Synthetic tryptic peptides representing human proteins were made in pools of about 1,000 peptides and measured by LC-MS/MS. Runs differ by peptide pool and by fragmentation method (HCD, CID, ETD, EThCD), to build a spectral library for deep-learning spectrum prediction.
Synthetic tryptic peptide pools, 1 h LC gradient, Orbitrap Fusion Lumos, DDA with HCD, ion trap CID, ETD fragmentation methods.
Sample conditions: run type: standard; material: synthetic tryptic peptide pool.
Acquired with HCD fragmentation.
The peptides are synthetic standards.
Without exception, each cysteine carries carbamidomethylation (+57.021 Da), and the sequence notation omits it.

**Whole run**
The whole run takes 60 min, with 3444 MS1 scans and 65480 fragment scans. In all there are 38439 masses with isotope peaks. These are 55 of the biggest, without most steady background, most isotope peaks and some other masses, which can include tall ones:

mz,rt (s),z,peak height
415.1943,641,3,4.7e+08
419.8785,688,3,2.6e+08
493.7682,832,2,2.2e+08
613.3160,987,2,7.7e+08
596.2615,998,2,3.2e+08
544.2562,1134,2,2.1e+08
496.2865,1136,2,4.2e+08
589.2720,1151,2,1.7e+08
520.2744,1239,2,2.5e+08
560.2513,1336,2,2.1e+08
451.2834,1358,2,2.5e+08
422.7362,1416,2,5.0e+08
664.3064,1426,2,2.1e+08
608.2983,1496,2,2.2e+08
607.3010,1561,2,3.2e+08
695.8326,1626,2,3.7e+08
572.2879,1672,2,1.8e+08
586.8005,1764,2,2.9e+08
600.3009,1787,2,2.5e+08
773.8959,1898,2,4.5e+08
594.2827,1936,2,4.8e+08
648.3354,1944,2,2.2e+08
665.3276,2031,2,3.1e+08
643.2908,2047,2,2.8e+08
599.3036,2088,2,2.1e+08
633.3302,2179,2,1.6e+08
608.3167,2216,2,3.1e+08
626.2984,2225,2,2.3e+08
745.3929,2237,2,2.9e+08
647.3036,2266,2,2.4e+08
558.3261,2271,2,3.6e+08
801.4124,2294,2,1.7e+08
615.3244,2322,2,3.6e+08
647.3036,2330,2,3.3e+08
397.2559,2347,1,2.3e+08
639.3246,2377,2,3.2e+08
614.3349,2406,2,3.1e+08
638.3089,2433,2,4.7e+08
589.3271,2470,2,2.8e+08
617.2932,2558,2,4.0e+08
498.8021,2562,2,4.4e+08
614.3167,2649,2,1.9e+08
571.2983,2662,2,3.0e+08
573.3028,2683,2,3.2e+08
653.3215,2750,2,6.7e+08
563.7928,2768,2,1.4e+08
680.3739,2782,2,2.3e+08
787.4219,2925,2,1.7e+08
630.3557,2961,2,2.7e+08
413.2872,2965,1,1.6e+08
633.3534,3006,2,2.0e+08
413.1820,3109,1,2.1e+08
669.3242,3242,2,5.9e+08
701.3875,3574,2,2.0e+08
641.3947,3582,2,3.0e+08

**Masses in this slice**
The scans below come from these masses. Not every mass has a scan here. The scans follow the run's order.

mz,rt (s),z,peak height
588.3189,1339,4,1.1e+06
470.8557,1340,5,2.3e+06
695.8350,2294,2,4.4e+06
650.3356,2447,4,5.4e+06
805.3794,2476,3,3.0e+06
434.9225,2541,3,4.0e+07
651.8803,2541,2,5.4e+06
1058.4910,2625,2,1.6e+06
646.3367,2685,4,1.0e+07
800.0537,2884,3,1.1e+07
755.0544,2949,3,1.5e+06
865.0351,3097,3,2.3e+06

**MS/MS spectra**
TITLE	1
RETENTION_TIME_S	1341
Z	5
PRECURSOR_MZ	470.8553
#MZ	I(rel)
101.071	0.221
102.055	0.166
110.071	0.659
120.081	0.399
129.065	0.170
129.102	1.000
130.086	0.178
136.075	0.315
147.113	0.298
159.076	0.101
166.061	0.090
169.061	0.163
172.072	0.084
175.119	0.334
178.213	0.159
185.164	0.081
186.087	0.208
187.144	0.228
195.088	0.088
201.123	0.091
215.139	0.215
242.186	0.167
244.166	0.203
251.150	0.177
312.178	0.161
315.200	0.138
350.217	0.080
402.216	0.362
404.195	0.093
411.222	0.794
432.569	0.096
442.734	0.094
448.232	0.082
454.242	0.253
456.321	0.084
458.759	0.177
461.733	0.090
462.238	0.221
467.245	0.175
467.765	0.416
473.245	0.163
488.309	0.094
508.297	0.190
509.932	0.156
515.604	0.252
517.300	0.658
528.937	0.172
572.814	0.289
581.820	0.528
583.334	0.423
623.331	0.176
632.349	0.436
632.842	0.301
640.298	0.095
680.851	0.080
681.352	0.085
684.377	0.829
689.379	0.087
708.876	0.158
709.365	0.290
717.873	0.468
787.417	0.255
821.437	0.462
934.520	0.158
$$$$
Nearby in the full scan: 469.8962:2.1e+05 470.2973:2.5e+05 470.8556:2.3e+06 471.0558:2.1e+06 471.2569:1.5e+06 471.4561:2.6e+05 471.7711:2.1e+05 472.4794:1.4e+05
Fragment annotation: 684.38 -> y6 | 411.22 -> y7++ | 110.07 -> H immonium | 517.30 -> y9++ | 581.82 -> y10++ | 717.87 -> y13++ | 821.44 -> y7 | 632.35 -> y11++ | 583.33 -> y5 | 467.77 -> y8++ | 402.22 -> y7-H2O++ | 175.12 -> y1 | 632.84 -> y11++ isotope | 709.37 -> y13-NH3++ | 572.81 -> y10-H2O++ | 187.14 -> internal TL-CO | 101.07 -> Q immonium | 215.14 -> internal TL | 186.09 -> internal GQ | 508.30 -> y4-H2O | 458.76 -> b9++ | 251.15 -> internal IH | 623.33 -> y11-H2O++ | 242.19 -> b2 | 102.06 -> E immonium | 312.18 -> y2 | 708.88 -> b14++ | 934.52 -> y8 | 159.08 -> internal TG | 201.12 -> internal LS | 681.35 -> y12-NH3++ isotope | 172.07 -> internal GN | 456.32 -> b4 | 448.23 -> y21^5 | 350.22 -> internal VIH | 680.85 -> y12-NH3++
Sequence: LKTLSSTGQGNTEVIHTGTLHR
Confidence in the match: 0.99

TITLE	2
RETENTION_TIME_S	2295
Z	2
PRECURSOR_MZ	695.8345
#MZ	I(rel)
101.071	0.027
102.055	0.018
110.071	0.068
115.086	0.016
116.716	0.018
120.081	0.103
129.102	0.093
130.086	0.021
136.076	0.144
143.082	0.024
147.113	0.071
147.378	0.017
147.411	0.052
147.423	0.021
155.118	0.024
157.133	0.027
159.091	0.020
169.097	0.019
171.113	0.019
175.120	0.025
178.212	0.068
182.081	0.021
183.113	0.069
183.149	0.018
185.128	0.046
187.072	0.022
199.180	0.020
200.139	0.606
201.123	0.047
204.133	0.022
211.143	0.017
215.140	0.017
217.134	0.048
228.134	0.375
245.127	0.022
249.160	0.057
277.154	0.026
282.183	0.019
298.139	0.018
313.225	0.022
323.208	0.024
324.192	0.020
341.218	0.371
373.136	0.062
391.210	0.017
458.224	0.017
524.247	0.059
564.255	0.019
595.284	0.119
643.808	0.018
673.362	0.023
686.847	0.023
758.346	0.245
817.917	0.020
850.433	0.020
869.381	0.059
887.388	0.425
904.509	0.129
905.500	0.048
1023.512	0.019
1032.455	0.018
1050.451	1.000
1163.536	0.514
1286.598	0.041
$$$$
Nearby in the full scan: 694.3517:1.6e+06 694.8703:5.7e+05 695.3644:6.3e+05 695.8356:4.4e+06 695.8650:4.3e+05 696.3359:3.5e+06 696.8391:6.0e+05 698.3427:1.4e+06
Fragment annotation: 1050.45 -> y8 | 200.14 -> a2 | 1163.54 -> y9 | 887.39 -> y7 | 228.13 -> b2 | 341.22 -> b3 | 758.35 -> y6 | 136.08 -> Y immonium | 595.28 -> y5 | 524.25 -> y4 | 869.38 -> y7-H2O | 249.16 -> internal LY-CO | 277.15 -> internal LY | 323.21 -> b3-H2O | 187.07 -> internal EG | 313.23 -> a3 | 182.08 -> y1 | 324.19 -> b3-NH3 | 102.06 -> E immonium | 391.21 -> internal YAR
Sequence: NLLYEYAREGY
Confidence in the match: 0.99

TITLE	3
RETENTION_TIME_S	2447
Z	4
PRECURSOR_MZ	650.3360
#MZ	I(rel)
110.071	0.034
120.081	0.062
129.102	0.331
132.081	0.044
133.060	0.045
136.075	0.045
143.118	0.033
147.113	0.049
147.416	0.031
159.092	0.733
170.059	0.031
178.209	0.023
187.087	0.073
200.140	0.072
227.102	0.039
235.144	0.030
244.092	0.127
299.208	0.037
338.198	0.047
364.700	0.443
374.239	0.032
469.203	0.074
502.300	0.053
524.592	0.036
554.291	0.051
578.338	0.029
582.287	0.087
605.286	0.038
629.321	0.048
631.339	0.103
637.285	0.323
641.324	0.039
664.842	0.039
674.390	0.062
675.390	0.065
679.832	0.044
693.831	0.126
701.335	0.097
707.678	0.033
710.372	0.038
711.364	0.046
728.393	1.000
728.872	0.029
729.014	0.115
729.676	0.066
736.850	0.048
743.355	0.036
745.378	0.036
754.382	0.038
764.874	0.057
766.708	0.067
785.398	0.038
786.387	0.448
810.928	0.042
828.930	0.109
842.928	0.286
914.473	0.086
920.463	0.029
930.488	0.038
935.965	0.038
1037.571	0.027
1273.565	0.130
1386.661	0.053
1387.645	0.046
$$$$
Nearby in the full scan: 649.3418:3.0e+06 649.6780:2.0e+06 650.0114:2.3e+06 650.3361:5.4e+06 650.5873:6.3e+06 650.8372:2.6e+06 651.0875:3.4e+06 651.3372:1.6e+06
Fragment annotation: 728.39 -> y6 | 159.09 -> W immonium | 786.39 -> b14++ | 364.70 -> y6++ | 129.10 -> y1-H2O | 842.93 -> b15++ | 244.09 -> internal QD | 631.34 -> y5 | 582.29 -> internal PEQNI | 914.47 -> y7 | 469.20 -> internal PEQN | 200.14 -> internal AK | 120.08 -> F immonium | 502.30 -> y4 | 147.11 -> y1 | 629.32 -> b11++ | 711.36 -> y6-NH3 | 664.84 -> b12++ | 227.10 -> internal PE | 935.97 -> b16++ | 299.21 -> b3 | 524.59 -> b14+++ | 110.07 -> H immonium | 143.12 -> a2 | 374.24 -> y3 | 728.87 -> b13++
Sequence: VAKPPVM(ox)SFHFAQDLWPEQNIK
Confidence in the match: 0.99

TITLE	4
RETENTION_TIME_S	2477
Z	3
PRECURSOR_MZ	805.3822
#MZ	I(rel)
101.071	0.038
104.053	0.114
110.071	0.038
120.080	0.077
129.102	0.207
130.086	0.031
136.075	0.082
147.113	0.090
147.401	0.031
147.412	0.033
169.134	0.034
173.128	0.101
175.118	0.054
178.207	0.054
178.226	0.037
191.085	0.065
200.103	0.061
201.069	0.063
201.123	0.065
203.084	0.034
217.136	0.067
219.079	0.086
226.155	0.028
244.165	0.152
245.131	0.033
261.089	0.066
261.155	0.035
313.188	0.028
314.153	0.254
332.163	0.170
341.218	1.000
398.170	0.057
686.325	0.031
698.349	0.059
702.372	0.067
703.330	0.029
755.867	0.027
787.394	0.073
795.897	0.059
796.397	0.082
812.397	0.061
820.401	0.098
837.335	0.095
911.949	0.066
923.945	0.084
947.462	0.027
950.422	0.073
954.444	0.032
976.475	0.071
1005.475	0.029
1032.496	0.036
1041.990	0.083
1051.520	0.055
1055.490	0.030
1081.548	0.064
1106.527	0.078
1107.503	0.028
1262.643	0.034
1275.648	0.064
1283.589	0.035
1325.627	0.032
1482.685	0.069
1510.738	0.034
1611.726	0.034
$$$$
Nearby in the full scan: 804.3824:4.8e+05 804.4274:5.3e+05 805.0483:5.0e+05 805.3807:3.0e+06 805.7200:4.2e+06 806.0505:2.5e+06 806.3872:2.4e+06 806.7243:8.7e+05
Fragment annotation: 341.22 -> y3 | 314.15 -> b3-H2O | 129.10 -> y1-H2O | 332.16 -> b3 | 244.17 -> y2 | 104.05 -> M immonium | 173.13 -> internal SL-CO | 147.11 -> y1 | 219.08 -> b2 | 1041.99 -> y18++ | 976.48 -> y17++ | 217.14 -> internal LM-CO | 261.09 -> internal ME | 911.95 -> y16++ | 201.12 -> internal SL | 191.09 -> a2 | 1081.55 -> y9 | 201.07 -> b2-H2O | 200.10 -> internal AQ | 812.40 -> y14++ | 698.35 -> y12++ | 101.07 -> Q immonium | 110.07 -> H immonium | 1510.74 -> y13 | 245.13 -> internal LM | 130.09 -> y1-NH3 | 226.16 -> y2-H2O | 313.19 -> internal AQI | 755.87 -> y13++
Sequence: MSLMEAQIDTNVEHM(ox)IVDPPK
Confidence in the match: 0.99

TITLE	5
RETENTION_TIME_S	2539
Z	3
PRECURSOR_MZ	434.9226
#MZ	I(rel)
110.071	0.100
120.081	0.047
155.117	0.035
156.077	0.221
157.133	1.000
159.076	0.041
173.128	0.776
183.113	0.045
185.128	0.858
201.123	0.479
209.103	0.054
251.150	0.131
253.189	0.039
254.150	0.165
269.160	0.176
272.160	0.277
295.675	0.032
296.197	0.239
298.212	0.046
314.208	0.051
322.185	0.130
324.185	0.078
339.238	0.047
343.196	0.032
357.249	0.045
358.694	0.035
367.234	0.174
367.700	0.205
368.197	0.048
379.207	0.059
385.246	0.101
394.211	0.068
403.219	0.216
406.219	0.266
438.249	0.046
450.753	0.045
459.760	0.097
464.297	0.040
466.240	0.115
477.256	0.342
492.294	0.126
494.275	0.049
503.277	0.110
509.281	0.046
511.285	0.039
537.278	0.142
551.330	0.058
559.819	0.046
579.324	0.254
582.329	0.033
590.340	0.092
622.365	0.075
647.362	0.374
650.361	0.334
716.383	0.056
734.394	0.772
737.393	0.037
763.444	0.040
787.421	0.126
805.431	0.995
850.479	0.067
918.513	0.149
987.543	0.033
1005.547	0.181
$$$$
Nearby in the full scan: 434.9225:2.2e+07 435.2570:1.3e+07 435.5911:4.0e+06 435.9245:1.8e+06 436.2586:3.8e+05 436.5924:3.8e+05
Fragment annotation: 157.13 -> a2 | 805.43 -> y8 | 185.13 -> b2 | 173.13 -> internal LS-CO | 734.39 -> y7 | 201.12 -> internal LS | 647.36 -> y6 | 477.26 -> y4 | 272.16 -> internal ALS | 406.22 -> y3 | 296.20 -> internal LSI-H2O | 156.08 -> y1 | 403.22 -> y8++ | 367.70 -> y7++ | 1005.55 -> y10 | 269.16 -> y2 | 367.23 -> b4-H2O | 254.15 -> internal ALS-H2O | 918.51 -> y9 | 251.15 -> y2-H2O | 322.19 -> internal LAH | 787.42 -> y8-H2O | 503.28 -> y10++ | 385.25 -> b4 | 110.07 -> H immonium | 459.76 -> y9++ | 590.34 -> y5 | 324.19 -> y6++ | 394.21 -> y8-H2O++ | 379.21 -> internal GLAH | 716.38 -> y7-H2O | 209.10 -> internal AH | 314.21 -> internal LSI | 494.28 -> y10-H2O++ | 368.20 -> y7++ isotope | 559.82 -> y11++ | 298.21 -> b3 | 357.25 -> a4 | 183.11 -> internal LS-H2O | 450.75 -> y9-H2O++ | 159.08 -> internal AS | 358.69 -> y7-H2O++ | 987.54 -> y10-H2O | 295.68 -> y5++
Sequence: LALSIASGLAHLH
Confidence in the match: 0.99

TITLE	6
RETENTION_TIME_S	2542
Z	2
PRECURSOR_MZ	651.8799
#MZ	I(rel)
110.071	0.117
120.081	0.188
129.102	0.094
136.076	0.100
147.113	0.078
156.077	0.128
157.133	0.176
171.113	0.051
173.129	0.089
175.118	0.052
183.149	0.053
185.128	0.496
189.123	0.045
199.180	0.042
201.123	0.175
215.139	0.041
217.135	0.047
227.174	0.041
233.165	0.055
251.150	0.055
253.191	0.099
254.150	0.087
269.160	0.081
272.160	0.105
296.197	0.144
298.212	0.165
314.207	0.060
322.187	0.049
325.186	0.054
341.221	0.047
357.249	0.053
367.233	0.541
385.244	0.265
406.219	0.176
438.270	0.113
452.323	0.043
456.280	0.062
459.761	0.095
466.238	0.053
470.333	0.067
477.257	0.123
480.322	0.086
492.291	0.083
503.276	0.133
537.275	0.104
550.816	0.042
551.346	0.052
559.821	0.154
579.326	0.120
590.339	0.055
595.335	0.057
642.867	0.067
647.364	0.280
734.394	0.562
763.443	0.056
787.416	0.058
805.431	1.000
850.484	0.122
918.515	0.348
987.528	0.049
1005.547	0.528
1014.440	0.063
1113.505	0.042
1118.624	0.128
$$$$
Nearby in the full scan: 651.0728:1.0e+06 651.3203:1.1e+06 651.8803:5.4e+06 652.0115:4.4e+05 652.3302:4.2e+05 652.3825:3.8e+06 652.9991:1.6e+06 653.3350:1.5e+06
The same neutral mass as scan 5, in a different charge state and at about the same time. The peaks in common include scan 5's y6, y7, y8, y9, y9++, y10, y10++ and y11++.
Fragment annotation: 805.43 -> y8 | 734.39 -> y7 | 367.23 -> b4-H2O | 1005.55 -> y10 | 185.13 -> b2 | 918.52 -> y9 | 647.36 -> y6 | 385.24 -> b4 | 157.13 -> a2 | 406.22 -> y3 | 201.12 -> internal LS | 298.21 -> b3 | 559.82 -> y11++ | 296.20 -> internal LSI-H2O | 503.28 -> y10++ | 156.08 -> y1 | 1118.62 -> y11 | 477.26 -> y4 | 110.07 -> H immonium | 272.16 -> internal ALS | 459.76 -> y9++ | 173.13 -> internal LS-CO | 254.15 -> internal ALS-H2O | 480.32 -> b5-H2O | 269.16 -> y2 | 314.21 -> internal LSI | 787.42 -> y8-H2O | 595.34 -> y12++ | 251.15 -> y2-H2O | 590.34 -> y5 | 357.25 -> a4 | 171.11 -> internal GL | 987.53 -> y10-H2O | 322.19 -> internal LAH | 550.82 -> y11-H2O++
Sequence: LALSIASGLAHLH
Confidence in the match: 0.99

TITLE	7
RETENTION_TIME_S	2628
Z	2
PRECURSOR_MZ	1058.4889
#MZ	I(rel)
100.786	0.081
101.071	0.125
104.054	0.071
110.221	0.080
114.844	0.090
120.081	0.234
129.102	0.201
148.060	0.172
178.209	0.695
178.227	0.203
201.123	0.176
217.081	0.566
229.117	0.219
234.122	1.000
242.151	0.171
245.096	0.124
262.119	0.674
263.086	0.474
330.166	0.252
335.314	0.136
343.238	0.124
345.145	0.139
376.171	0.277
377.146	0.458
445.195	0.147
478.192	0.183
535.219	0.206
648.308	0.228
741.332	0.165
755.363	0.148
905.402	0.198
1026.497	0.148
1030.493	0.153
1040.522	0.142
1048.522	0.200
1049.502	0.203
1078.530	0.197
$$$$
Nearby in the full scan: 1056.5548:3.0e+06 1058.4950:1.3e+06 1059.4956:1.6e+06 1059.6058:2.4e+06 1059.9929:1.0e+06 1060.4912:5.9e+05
Fragment annotation: 234.12 -> a2 | 262.12 -> b2 | 217.08 -> internal DT | 263.09 -> y2 | 377.15 -> b3 | 376.17 -> y3 | 330.17 -> internal SEL | 120.08 -> F immonium | 648.31 -> b6 | 229.12 -> internal LD | 535.22 -> b5 | 1049.50 -> precursor-H2O++ | 1048.52 -> y9 | 905.40 -> b8 | 478.19 -> b4 | 201.12 -> internal SL | 148.06 -> y1 | 242.15 -> internal LQ | 1030.49 -> y9-H2O | 445.20 -> internal SELD | 345.15 -> internal QSE | 101.07 -> Q immonium | 245.10 -> b2-NH3
Sequence: NFDTGLQEYKSLQSELDE
Confidence in the match: 0.99

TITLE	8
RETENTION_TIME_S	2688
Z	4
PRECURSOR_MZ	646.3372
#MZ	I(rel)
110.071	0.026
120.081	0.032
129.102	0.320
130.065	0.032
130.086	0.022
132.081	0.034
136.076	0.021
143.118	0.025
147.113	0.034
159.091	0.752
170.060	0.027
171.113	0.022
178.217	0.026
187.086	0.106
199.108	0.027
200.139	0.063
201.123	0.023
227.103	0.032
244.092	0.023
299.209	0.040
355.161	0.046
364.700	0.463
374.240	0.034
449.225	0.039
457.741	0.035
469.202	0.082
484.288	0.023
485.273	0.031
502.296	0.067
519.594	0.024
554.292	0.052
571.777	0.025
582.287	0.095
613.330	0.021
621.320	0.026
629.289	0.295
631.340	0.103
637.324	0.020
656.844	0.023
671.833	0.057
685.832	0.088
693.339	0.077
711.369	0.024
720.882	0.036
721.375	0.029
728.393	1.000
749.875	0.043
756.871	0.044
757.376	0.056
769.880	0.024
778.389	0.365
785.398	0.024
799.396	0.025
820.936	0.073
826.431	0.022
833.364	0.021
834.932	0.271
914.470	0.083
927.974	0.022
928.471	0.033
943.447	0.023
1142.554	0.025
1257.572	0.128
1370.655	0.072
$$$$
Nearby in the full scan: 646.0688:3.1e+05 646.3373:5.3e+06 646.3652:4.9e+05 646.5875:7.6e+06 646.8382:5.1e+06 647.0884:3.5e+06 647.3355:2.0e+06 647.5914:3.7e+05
Against scan 3, this peptide measures about 16.00 Da lighter. Recurring here: scan 3's b3, y1, y3, y4, y5, y6, y6++ and y7. Shifted by that mass, divided by the ion's charge: that scan's b11++ to 621.32, b12++ to 656.84, b13++ to 720.88, b14++ to 778.39, b15++ to 834.93.
Fragment annotation: 728.39 -> y6 | 159.09 -> W immonium | 364.70 -> y6++ | 778.39 -> b14++ | 129.10 -> y1-H2O | 834.93 -> b15++ | 631.34 -> y5 | 582.29 -> internal PEQNI | 914.47 -> y7 | 469.20 -> internal PEQN | 502.30 -> y4 | 200.14 -> internal AK | 355.16 -> internal PEQ | 299.21 -> b3 | 449.23 -> y7-NH3++ | 720.88 -> b13++ | 457.74 -> y7++ | 147.11 -> y1 | 374.24 -> y3 | 928.47 -> b16++ isotope | 227.10 -> internal PE | 120.08 -> F immonium | 485.27 -> y4-NH3 | 721.38 -> b13++ isotope | 199.11 -> internal PE-CO | 621.32 -> b11++ | 110.07 -> H immonium | 571.78 -> y19++++ | 143.12 -> a2 | 711.37 -> y6-NH3 | 769.88 -> b14-NH3++ | 484.29 -> y4-H2O | 244.09 -> internal QD | 656.84 -> b12++ | 171.11 -> b2 | 927.97 -> b16++ | 826.43 -> b15-NH3++ | 130.09 -> y1-NH3 | 613.33 -> y5-H2O
Sequence: VAKPPVMSFHFAQDLWPEQNIK
Confidence in the match: 0.99

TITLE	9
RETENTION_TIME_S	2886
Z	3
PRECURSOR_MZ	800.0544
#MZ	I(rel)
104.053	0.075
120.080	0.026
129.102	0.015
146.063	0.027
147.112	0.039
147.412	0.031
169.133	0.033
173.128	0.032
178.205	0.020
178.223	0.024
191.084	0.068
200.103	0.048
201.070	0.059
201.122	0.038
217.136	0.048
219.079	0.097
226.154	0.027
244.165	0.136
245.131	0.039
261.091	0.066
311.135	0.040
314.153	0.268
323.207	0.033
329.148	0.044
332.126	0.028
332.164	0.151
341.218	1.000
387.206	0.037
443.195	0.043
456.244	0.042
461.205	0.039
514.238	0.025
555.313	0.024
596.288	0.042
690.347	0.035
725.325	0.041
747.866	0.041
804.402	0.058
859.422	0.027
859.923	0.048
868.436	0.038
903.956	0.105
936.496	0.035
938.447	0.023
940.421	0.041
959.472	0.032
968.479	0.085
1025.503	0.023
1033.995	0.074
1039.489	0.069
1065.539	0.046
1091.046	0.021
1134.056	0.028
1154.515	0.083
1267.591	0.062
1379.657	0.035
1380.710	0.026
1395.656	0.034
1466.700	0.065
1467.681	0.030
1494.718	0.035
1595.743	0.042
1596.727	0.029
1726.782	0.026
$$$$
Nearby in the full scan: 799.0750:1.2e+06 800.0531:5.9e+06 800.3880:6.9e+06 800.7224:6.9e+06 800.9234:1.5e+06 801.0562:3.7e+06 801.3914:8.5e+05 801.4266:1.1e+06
Against scan 4, the neutral mass is about 15.98 Da lighter. Shared peaks include that scan's b2, b3, y1, y2 and y3. Shifted by that mass, divided by the ion's charge: that scan's y12++ to 690.35, y13++ to 747.87, y14++ to 804.40, y16++ to 903.96, y17++ to 968.48.
Fragment annotation: 341.22 -> y3 | 314.15 -> b3-H2O | 332.16 -> b3 | 244.17 -> y2 | 903.96 -> y16++ | 219.08 -> b2 | 968.48 -> y17++ | 104.05 -> M immonium | 1034.00 -> y18++ | 191.08 -> a2 | 261.09 -> internal ME | 201.07 -> b2-H2O | 804.40 -> y14++ | 859.92 -> y15-NH3++ | 200.10 -> internal AQ | 217.14 -> internal LM-CO | 1065.54 -> y9 | 329.15 -> internal EAQ | 456.24 -> y4 | 747.87 -> y13++ | 311.14 -> internal EAQ-H2O | 461.21 -> internal SLME | 147.11 -> y1 | 245.13 -> internal LM | 868.44 -> y15++ | 201.12 -> internal SL | 690.35 -> y12++ | 936.50 -> y8 | 1494.72 -> y13 | 323.21 -> y3-H2O | 173.13 -> internal SL-CO | 959.47 -> y17-H2O++ | 332.13 -> internal MEA | 1134.06 -> y20++ | 226.15 -> y2-H2O | 555.31 -> y5 | 129.10 -> y1-H2O
Sequence: MSLMEAQIDTNVEHMIVDPPK
Confidence in the match: 0.99

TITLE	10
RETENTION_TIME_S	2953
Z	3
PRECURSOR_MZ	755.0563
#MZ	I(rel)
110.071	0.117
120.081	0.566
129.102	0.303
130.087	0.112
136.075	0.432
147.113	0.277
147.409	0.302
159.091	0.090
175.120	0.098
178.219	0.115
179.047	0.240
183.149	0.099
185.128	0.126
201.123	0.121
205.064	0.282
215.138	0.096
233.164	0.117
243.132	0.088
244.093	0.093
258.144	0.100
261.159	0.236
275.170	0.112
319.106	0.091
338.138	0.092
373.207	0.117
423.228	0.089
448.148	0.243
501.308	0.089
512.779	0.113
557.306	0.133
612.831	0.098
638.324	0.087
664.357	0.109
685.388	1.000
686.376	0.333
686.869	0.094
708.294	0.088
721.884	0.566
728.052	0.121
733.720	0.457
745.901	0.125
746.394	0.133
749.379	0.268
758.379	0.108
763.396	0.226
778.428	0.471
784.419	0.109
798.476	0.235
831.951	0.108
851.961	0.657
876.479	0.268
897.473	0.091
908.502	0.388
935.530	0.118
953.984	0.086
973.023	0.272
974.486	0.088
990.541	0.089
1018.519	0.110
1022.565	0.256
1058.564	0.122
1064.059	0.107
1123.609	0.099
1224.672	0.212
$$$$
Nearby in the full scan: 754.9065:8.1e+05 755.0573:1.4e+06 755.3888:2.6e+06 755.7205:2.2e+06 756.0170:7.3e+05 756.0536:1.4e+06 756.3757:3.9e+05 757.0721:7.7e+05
Fragment annotation: 685.39 -> y6 | 851.96 -> y15++ | 120.08 -> F immonium | 721.88 -> y13++ | 778.43 -> y14++ | 733.72 -> precursor-CH4SO+++ | 908.50 -> y16++ | 129.10 -> y1-H2O | 205.06 -> b2 | 147.11 -> y1 | 973.02 -> y17++ | 749.38 -> precursor-NH3+++ | 1022.57 -> y9 | 448.15 -> b4 | 261.16 -> internal LF | 798.48 -> y7 | 185.13 -> internal LA | 1058.56 -> y19++ | 935.53 -> y8 | 233.16 -> internal LF-CO | 110.07 -> H immonium | 275.17 -> y2 | 130.09 -> y1-NH3 | 258.14 -> y2-NH3 | 1123.61 -> y10 | 612.83 -> y11++ | 215.14 -> internal EL-CO | 244.09 -> internal NE | 319.11 -> b3 | 243.13 -> internal EL | 708.29 -> b6
Sequence: M(ox)GNELFLAFTTSHLPLAEQK
Confidence in the match: 0.99

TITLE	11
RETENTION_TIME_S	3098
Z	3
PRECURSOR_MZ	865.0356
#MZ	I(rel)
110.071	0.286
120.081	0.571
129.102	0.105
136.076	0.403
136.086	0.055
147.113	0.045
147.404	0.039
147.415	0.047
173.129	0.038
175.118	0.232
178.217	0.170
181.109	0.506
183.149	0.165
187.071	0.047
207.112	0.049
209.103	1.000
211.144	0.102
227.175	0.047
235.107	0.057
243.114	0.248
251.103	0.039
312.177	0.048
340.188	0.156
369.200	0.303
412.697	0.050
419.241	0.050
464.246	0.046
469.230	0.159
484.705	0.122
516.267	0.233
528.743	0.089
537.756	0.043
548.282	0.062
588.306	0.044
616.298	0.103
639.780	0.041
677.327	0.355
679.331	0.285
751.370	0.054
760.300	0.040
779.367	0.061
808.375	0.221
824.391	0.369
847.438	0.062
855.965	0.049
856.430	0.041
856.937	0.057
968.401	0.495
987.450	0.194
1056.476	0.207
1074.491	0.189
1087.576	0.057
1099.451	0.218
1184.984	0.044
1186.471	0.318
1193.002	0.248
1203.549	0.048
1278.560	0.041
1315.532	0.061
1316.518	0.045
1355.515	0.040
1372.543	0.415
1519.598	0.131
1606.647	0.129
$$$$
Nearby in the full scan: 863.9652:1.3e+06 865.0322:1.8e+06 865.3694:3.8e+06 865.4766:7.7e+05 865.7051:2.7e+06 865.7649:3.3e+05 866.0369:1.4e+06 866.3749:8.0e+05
Fragment annotation: 209.10 -> b2 | 120.08 -> F immonium | 181.11 -> a2 | 968.40 -> y7 | 1372.54 -> y11 | 136.08 -> Y immonium | 824.39 -> b7 | 677.33 -> b6 | 1186.47 -> y9 | 369.20 -> y3 | 110.07 -> H immonium | 679.33 -> y5 | 1193.00 -> y19++ | 516.27 -> y4 | 175.12 -> y1 | 808.38 -> y6 | 1099.45 -> y8 | 1056.48 -> b9-H2O | 987.45 -> b8 | 1074.49 -> b9 | 183.15 -> internal PL-CO | 469.23 -> internal PLEE | 340.19 -> internal PLE | 1519.60 -> y12 | 1606.65 -> y13 | 484.71 -> y7++ | 616.30 -> internal PLEEF | 211.14 -> internal PL | 528.74 -> b9-H2O++ | 548.28 -> b5 | 1315.53 -> y10 | 779.37 -> internal PLEEFY | 235.11 -> internal SF | 412.70 -> b7++ | 419.24 -> b4 | 207.11 -> internal SF-CO | 312.18 -> y2 | 1203.55 -> b10-H2O | 187.07 -> internal GE | 1316.52 -> y10 isotope | 537.76 -> b9++ | 639.78 -> b11++ | 1278.56 -> b11 | 760.30 -> y12++ | 1355.52 -> y11-NH3 | 251.10 -> internal YS
Sequence: HAPLEEFYSFGESMCEYFGHR
Confidence in the match: 0.99

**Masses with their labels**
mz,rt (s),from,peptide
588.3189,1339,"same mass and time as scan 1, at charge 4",LKTLSSTGQGNTEVIHTGTLHR
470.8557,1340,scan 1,LKTLSSTGQGNTEVIHTGTLHR
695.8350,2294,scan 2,NLLYEYAREGY
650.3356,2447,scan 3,VAKPPVM(ox)SFHFAQDLWPEQNIK
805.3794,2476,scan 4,MSLMEAQIDTNVEHM(ox)IVDPPK
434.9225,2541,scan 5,LALSIASGLAHLH
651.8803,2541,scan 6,LALSIASGLAHLH
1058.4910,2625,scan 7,NFDTGLQEYKSLQSELDE
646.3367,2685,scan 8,VAKPPVMSFHFAQDLWPEQNIK
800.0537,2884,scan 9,MSLMEAQIDTNVEHMIVDPPK
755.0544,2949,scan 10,M(ox)GNELFLAFTTSHLPLAEQK
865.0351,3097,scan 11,HAPLEEFYSFGESMCEYFGHR